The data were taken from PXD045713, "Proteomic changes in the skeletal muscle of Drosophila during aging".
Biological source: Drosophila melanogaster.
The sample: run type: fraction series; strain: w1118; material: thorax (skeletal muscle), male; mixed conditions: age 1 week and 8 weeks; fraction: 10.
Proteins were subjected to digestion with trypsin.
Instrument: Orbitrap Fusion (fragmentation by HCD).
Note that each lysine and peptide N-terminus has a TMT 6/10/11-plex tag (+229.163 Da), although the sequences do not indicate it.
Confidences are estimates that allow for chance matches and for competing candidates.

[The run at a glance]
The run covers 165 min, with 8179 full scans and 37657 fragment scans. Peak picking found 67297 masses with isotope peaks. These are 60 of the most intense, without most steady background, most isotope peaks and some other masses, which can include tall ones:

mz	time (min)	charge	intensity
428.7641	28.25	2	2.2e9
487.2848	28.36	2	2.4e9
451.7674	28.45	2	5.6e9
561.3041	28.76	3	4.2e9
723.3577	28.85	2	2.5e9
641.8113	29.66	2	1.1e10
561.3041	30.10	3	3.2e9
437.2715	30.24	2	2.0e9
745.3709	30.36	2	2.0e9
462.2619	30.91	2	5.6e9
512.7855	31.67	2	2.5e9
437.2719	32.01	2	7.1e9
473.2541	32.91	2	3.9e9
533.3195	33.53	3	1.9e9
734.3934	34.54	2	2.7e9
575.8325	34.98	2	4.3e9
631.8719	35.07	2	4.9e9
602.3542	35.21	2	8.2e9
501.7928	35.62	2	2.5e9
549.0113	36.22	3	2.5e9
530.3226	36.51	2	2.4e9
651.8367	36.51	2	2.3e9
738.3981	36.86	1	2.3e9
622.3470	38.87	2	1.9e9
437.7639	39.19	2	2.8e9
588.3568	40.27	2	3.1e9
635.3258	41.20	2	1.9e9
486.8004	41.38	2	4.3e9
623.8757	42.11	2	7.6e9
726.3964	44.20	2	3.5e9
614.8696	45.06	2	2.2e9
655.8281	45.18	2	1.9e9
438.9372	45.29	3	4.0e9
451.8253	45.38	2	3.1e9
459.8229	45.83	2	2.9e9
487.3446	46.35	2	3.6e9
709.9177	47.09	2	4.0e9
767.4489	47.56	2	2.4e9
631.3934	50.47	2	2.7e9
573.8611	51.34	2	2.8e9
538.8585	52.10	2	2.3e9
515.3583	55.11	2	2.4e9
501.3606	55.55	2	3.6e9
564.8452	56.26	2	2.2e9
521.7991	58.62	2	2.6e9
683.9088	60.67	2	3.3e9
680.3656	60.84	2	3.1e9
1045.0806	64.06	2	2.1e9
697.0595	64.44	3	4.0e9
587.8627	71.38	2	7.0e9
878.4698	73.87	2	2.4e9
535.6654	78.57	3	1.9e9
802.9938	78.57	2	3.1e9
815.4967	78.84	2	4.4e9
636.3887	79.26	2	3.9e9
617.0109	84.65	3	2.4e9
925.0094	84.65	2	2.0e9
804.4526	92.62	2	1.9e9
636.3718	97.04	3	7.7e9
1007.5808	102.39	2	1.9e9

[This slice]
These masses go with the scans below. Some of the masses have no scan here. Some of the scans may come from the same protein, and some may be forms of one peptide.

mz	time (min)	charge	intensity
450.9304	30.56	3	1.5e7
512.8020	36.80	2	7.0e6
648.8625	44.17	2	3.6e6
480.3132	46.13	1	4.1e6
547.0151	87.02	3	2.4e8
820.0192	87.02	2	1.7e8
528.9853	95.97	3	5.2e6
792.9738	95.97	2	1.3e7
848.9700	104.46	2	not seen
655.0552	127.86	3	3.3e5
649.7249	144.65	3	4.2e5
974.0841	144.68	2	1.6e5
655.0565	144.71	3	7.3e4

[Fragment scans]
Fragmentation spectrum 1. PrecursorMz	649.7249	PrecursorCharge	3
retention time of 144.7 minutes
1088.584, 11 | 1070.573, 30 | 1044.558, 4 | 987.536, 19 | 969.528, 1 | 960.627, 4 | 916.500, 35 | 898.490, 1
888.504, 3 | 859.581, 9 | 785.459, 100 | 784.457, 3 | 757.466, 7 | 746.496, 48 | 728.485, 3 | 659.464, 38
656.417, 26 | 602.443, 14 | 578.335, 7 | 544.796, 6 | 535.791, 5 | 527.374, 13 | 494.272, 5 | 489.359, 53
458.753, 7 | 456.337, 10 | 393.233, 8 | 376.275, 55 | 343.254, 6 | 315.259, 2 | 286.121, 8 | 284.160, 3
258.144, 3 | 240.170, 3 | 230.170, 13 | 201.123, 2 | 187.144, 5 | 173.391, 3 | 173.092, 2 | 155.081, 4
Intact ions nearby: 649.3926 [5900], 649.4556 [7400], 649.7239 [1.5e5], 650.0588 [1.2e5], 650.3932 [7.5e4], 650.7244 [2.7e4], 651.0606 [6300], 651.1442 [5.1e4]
Possible identities: {"LLAEEMATLSGLLK": 0.99}
Source protein: LD34147p (Dmel\CG5080, Q7K3E2)
Peak identities:
int AT-H2O 155.081
int AT 173.092
int LS 201.123
intact tag 230.170
int LSG 258.144
a1 315.259
b1 343.254
y1 376.275
b2 456.337
y2 489.359
b3 527.374
y3 602.443
b4 656.417
y4 659.464
y5-H2O 728.485
y5 746.496
a5 757.466
b5 785.459
y6 859.581
a6 888.504
b6-H2O 898.490
b6 916.500
y7 960.627
b7-H2O 969.528
b7 987.536
b8-H2O 1070.573
b8 1088.584

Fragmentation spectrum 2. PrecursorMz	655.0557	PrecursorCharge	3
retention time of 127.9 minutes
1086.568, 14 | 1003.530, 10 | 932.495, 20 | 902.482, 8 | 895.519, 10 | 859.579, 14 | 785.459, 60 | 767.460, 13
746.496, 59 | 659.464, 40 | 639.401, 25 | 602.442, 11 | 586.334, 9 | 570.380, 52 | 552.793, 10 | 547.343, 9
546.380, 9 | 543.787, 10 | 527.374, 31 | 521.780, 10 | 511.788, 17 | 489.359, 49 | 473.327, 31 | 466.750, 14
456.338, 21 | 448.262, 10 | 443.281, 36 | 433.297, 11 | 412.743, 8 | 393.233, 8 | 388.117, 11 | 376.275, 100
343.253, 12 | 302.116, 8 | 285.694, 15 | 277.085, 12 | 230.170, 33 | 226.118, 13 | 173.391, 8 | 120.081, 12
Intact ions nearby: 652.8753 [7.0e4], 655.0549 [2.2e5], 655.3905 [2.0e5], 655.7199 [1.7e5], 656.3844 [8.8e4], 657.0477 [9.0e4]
Against scan 1, the neutral mass is about 15.99 Da heavier. Recurring here: that scan's b3, b5, y1, y2, y3, y4, y5 and y6. Shifted by that mass: that scan's b6 to 932.495, b7 to 1003.530.
Possible identities: {"LLAEEM(ox)ATLSGLLK": 0.99}
Source protein: LD34147p (Dmel\CG5080, Q7K3E2)
Peak identities:
intact tag 230.170
int EM(ox) 277.085
b1 343.253
y1 376.275
b2 456.338
y2 489.359
b3 527.374
y3 602.442
y4 659.464
y5 746.496
b5 785.459
y6 859.579
b6 932.495
b7 1003.530
b8-H2O 1086.568

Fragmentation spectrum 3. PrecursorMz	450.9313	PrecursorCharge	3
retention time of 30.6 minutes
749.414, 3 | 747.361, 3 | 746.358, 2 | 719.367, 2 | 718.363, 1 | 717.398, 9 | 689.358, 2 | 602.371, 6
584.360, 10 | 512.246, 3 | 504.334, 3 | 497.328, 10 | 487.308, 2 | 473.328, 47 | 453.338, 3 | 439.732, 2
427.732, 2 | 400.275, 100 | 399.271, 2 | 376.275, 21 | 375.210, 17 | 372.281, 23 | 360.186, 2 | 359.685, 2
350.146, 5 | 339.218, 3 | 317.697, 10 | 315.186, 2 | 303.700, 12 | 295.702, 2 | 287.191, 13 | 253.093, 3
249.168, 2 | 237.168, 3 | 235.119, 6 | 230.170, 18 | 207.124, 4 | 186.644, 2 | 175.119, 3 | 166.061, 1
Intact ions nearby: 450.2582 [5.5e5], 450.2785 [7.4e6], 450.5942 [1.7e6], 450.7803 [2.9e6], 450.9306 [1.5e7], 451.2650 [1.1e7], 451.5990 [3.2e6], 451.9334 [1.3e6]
Possible identities: {"GIPHDEPK": 0.99}
Source protein: Probable cytochrome P450 6a20 (Cyp6a20, Q9V773)
Peak identities:
int PH-CO 207.124
intact tag 230.170
int PH 235.119
y2++ 237.168
int HD 253.093
b1 287.191
b4++ 317.697
int PHD 350.146
a2 372.281
b5++ 375.210
y1 376.275
b2 400.275
y5++ 427.732
b6++ 439.732
y2 473.328
b3 497.328
y3-H2O 584.360
y3 602.371
y4 717.398
b5 749.414

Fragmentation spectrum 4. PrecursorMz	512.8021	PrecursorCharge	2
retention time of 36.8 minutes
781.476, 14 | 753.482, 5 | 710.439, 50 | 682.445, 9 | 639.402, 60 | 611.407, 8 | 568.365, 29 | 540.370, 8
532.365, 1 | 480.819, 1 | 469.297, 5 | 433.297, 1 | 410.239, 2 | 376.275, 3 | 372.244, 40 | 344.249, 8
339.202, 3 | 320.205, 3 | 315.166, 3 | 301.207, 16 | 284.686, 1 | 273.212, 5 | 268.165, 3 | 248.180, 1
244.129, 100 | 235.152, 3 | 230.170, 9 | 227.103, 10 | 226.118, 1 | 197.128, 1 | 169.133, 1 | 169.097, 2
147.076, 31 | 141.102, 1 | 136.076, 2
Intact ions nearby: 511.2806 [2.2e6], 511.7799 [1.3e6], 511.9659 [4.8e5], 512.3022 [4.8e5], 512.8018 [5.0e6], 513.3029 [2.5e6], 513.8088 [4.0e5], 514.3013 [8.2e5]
Possible identities: {"AAPVAAAPQ": 0.99}
Source protein: Derlin (Der-2, Q9VEU2)
Peak identities:
int AP-CO 141.102
y1 147.076
int AP 169.097
int PV-CO 169.133
int PV 197.128
y2-H2O 226.118
y2-NH3 227.103
intact tag 230.170
y2 244.129
int APV 268.165
a1 273.212
b1 301.207
y3 315.166
int APVA 339.202
a2 344.249
b2 372.244
int PVAAA 410.239
b3 469.297
a4 540.370
b4 568.365
a5 611.407
b5 639.402
a6 682.445
b6 710.439
a7 753.482
b7 781.476

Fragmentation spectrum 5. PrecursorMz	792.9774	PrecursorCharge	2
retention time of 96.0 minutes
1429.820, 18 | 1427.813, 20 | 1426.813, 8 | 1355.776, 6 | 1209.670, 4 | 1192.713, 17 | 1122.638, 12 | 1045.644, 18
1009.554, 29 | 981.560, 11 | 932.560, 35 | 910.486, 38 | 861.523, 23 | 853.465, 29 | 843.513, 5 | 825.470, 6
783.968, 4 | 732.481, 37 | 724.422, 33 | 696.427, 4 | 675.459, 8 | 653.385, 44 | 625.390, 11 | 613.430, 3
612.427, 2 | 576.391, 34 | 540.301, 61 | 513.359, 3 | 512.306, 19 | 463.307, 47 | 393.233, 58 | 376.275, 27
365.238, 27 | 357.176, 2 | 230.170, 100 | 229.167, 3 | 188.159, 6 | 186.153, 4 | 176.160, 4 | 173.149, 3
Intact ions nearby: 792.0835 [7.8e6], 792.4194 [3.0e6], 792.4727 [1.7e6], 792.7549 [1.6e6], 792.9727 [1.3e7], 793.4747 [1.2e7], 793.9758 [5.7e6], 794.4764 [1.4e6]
Possible identities: {"YFLAEGVISK": 0.99}
Source protein: Elongator complex protein 4 (Elp4, Q9VMQ7)
Peak identities:
intact tag 230.170
int AEGV 357.176
a1 365.238
y1 376.275
b1 393.233
y2 463.307
a2 512.306
b2 540.301
y3 576.391
a3 625.390
b3 653.385
y4 675.459
a4 696.427
b4 724.422
y5 732.481
p-H2O++ 783.968
a5 825.470
y6-H2O 843.513
b5 853.465
y6 861.523
b6 910.486
y7 932.560
a7 981.560
b7 1009.554
y8 1045.644
b8 1122.638
y9 1192.713
b9 1209.670

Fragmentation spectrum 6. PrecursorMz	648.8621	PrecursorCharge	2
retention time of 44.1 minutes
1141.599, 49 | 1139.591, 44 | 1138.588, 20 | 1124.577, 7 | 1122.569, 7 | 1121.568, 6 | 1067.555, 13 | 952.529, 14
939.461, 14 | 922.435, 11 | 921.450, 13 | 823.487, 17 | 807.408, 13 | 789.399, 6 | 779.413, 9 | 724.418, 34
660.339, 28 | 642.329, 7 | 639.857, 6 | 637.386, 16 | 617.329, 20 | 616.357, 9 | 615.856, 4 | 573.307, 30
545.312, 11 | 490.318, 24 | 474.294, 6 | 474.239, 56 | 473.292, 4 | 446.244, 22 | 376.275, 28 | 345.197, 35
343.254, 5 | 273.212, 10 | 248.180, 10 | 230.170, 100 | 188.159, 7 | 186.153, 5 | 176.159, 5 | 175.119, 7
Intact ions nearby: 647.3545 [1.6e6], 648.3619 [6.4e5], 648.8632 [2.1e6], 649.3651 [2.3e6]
Possible identities: {"DEVSFNK": 0.99}
Source protein: GH19047p (bez, Q961K6)
Peak identities:
intact tag 230.170
b1 345.197
y1 376.275
a2 446.244
y2-NH3 473.292
b2 474.239
y2 490.318
a3 545.312
b3 573.307
y3 637.386
p-H2O++ 639.857
b4-H2O 642.329
b4 660.339
y4 724.418
a5 779.413
b5-H2O 789.399
b5 807.408
y5 823.487
b6 921.450
y6 952.529

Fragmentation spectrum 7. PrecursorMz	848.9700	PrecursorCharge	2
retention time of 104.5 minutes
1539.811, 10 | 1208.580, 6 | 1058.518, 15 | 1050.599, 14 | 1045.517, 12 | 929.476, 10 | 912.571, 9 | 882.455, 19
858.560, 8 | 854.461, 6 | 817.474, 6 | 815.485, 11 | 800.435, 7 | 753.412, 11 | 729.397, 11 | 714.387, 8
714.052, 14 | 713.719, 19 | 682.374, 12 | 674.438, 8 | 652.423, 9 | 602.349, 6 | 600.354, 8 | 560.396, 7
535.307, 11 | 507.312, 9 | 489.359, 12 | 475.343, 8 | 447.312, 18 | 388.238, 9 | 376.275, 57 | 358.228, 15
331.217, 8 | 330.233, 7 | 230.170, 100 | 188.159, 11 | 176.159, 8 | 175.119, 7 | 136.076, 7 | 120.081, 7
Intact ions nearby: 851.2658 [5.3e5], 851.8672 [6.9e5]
Possible identities: {"TGFFAEYYLK": 0.99}
Source protein: SET and MYND domain containing, class 4, member 3 (Smyd4-3, A1Z8L3)
Peak identities:
F immonium 120.081
Y immonium 136.076
intact tag 230.170
b1 331.217
y1 376.275
b2 388.238
y2 489.359
a3 507.312
b3 535.307
y3 652.423
b4 682.374
b5 753.412
y4 815.485
a6 854.461
b6 882.455
b7 1045.517
b8 1208.580

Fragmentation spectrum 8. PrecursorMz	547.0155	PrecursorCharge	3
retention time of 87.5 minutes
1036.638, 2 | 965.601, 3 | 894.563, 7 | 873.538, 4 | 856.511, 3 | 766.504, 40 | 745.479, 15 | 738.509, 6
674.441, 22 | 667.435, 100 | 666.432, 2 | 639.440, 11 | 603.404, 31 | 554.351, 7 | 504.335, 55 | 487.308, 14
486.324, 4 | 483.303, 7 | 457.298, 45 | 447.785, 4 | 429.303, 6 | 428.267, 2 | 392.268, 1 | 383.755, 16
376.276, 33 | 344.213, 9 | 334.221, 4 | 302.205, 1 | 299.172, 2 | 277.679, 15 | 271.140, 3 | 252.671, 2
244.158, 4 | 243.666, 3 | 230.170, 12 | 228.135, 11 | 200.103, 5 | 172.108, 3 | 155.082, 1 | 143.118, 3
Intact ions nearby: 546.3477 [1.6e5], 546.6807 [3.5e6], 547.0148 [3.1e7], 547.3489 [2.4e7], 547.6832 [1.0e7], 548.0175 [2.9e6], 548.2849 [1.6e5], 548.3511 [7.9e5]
Possible identities: {"NLPLVQAAVQK": 0.99}
Source protein: Odorant-binding protein 44a, isoform A (Obp44a, Q7K084)
Peak identities:
int QA-CO 172.108
int QA 200.103
int VQ 228.135
intact tag 230.170
y2-NH3++ 244.158
y2++ 252.671
int QAA 271.140
int VQA 299.172
y3++ 302.205
b1 344.213
y1 376.276
a2 429.303
b2 457.298
y2-H2O 486.324
y2-NH3 487.308
y2 504.335
b3 554.351
y3 603.404
a4 639.440
b4 667.435
y4 674.441
a5 738.509
y5 745.479
b5 766.504
y6-NH3 856.511
y6 873.538
b6 894.563
b7 965.601
b8 1036.638

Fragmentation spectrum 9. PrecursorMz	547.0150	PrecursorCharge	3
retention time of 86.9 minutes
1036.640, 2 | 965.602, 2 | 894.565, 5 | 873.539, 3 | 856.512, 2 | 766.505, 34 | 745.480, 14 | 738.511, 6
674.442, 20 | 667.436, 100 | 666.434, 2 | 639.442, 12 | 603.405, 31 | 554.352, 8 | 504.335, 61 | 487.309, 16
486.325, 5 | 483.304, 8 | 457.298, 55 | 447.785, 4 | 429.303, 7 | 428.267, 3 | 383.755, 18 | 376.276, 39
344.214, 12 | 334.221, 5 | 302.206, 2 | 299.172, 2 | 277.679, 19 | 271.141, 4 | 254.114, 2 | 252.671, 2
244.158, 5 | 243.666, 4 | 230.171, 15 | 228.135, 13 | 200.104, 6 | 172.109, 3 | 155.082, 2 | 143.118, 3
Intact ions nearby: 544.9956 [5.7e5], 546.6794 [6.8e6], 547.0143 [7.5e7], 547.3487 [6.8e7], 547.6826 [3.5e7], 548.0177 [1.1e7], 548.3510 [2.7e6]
The same precursor as scan 8. Shared peaks include scan 8's y1, y2, y2++, y3, y3++, y4, y5 and y6.
Possible identities: {"NLPLVQAAVQK": 0.99}
Source protein: Odorant-binding protein 44a, isoform A (Obp44a, Q7K084)
Peak identities:
int QA-CO 172.109
int QA 200.104
int VQ 228.135
intact tag 230.171
y2-NH3++ 244.158
y2++ 252.671
int QAA 271.141
int VQA 299.172
y3++ 302.206
b1 344.214
y1 376.276
a2 429.303
b2 457.298
y2-H2O 486.325
y2-NH3 487.309
y2 504.335
b3 554.352
y3 603.405
a4 639.442
b4 667.436
y4 674.442
a5 738.511
y5 745.480
b5 766.505
y6-NH3 856.512
y6 873.539
b6 894.565
b7 965.602
b8 1036.640

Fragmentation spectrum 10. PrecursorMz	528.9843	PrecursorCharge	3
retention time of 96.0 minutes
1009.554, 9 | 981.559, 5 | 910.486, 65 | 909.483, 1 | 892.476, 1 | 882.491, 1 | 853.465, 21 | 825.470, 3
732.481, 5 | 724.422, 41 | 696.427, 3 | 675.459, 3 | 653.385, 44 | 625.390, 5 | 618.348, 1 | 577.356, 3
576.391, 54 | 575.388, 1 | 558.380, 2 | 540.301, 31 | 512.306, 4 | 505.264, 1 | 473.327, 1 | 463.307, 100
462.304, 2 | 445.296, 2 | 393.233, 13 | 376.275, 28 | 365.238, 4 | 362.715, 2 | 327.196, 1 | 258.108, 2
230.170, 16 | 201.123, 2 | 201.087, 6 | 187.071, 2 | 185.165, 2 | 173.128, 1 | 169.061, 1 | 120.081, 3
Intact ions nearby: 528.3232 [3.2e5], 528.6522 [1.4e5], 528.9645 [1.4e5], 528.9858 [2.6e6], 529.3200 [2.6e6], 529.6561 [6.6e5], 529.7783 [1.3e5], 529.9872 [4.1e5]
Same neutral mass as scan 5, in a different charge state and at about the same time. Recurring here: that scan's b5, b6, b7, y1, y2, y3, y4 and y5.
Possible identities: {"YFLAEGVISK": 0.99}
Source protein: Elongator complex protein 4 (Elp4, Q9VMQ7)
Peak identities:
F immonium 120.081
int EG-H2O 169.061
int IS-CO 173.128
int EG 187.071
int AE 201.087
int IS 201.123
intact tag 230.170
int AEG 258.108
a1 365.238
y1 376.275
b1 393.233
y2-H2O 445.296
y2 463.307
a2 512.306
b2 540.301
y3-H2O 558.380
y3 576.391
a3 625.390
b3 653.385
y4 675.459
a4 696.427
b4 724.422
y5 732.481
a5 825.470
b5 853.465
a6 882.491
b6-H2O 892.476
b6 910.486
a7 981.559
b7 1009.554

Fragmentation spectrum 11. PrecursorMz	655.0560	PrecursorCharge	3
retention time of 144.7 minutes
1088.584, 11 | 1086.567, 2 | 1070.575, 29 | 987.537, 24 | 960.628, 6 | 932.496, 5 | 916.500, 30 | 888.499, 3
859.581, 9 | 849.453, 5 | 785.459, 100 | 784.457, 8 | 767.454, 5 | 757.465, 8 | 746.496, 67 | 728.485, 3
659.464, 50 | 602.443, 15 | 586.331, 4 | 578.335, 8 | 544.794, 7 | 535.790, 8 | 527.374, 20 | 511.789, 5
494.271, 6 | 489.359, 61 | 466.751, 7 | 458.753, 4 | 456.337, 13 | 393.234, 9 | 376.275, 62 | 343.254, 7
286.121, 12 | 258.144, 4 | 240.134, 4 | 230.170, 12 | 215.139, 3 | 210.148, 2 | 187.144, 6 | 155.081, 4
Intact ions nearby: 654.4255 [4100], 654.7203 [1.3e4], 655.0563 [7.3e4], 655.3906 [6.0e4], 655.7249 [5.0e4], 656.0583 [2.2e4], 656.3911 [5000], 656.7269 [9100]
Same precursor as scan 2, but 17 min later. The peaks in common include that scan's b5, b6, y1, y2, y3, y4, y5 and y6.
Possible identities: {"LLAEEM(ox)ATLSGLLK": 0.99}
Source protein: LD34147p (Dmel\CG5080, Q7K3E2)
Peak identities:
int TL-CO 187.144
int TL 215.139
intact tag 230.170
int LSG-H2O 240.134
int LSG 258.144
b1 343.254
y1 376.275
b2 456.337
y2 489.359
b3 527.374
y3 602.443
y4 659.464
y5-H2O 728.485
y5 746.496
a5 757.465
b5-H2O 767.454
b5 785.459
y6 859.581
b6 932.496
y7 960.628
b8-H2O 1086.567

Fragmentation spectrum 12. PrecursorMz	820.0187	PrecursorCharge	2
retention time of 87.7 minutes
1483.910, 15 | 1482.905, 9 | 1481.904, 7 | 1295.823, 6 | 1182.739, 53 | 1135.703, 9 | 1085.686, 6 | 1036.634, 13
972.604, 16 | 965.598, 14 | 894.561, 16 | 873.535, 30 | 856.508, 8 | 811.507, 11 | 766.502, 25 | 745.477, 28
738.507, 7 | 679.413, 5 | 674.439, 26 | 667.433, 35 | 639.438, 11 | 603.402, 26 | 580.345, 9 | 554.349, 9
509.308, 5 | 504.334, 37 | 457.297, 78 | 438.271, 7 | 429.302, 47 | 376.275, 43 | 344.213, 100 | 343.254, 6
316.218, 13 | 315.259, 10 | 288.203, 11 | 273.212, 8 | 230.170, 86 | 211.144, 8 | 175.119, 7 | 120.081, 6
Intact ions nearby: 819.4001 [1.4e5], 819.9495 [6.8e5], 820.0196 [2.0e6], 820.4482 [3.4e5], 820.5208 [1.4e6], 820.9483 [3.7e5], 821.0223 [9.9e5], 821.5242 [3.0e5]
The same neutral mass as scan 9, in a different charge state. Shared peaks include scan 9's b7, b8, y1, y2, y3, y4, y5 and y6.
Possible identities: {"NLPLVQAAVQK": 0.99}
Source protein: Odorant-binding protein 44a, isoform A (Obp44a, Q7K084)
Peak identities:
int LP 211.144
intact tag 230.170
a1 316.218
b1 344.213
y1 376.275
a2 429.302
int PLVQ 438.271
b2 457.297
y2 504.334
int PLVQA 509.308
b3 554.349
int PLVQAA 580.345
y3 603.402
a4 639.438
b4 667.433
y4 674.439
a5 738.507
y5 745.477
b5 766.502
p-NH3++ 811.507
y6-NH3 856.508
y6 873.535
b6 894.561
b7 965.598
y7 972.604
b8 1036.634
y8 1085.686
b9 1135.703
y9 1182.739
y10 1295.823

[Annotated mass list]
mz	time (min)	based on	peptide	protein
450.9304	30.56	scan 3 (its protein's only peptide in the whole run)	GIPHDEPK	Cyp6a20 (rests on one peptide)
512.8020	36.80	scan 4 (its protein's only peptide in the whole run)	AAPVAAAPQ	Der-2 (rests on one peptide)
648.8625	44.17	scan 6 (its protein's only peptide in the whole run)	DEVSFNK	bez (rests on one peptide)
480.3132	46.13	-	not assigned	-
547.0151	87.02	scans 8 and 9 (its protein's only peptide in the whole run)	NLPLVQAAVQK	Obp44a (rests on one peptide)
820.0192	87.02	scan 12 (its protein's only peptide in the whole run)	NLPLVQAAVQK	Obp44a (rests on one peptide)
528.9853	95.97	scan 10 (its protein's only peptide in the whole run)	YFLAEGVISK	Elp4 (rests on one peptide)
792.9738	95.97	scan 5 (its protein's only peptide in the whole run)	YFLAEGVISK	Elp4 (rests on one peptide)
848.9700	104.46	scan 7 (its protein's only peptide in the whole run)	TGFFAEYYLK	Smyd4-3 (rests on one peptide)
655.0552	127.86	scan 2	LLAEEM(ox)ATLSGLLK	LD34147p (Q7K3E2)
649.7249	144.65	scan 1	LLAEEMATLSGLLK	LD34147p (Q7K3E2)
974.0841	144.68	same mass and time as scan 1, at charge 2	LLAEEMATLSGLLK	LD34147p (Q7K3E2)
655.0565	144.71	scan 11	LLAEEM(ox)ATLSGLLK	LD34147p (Q7K3E2)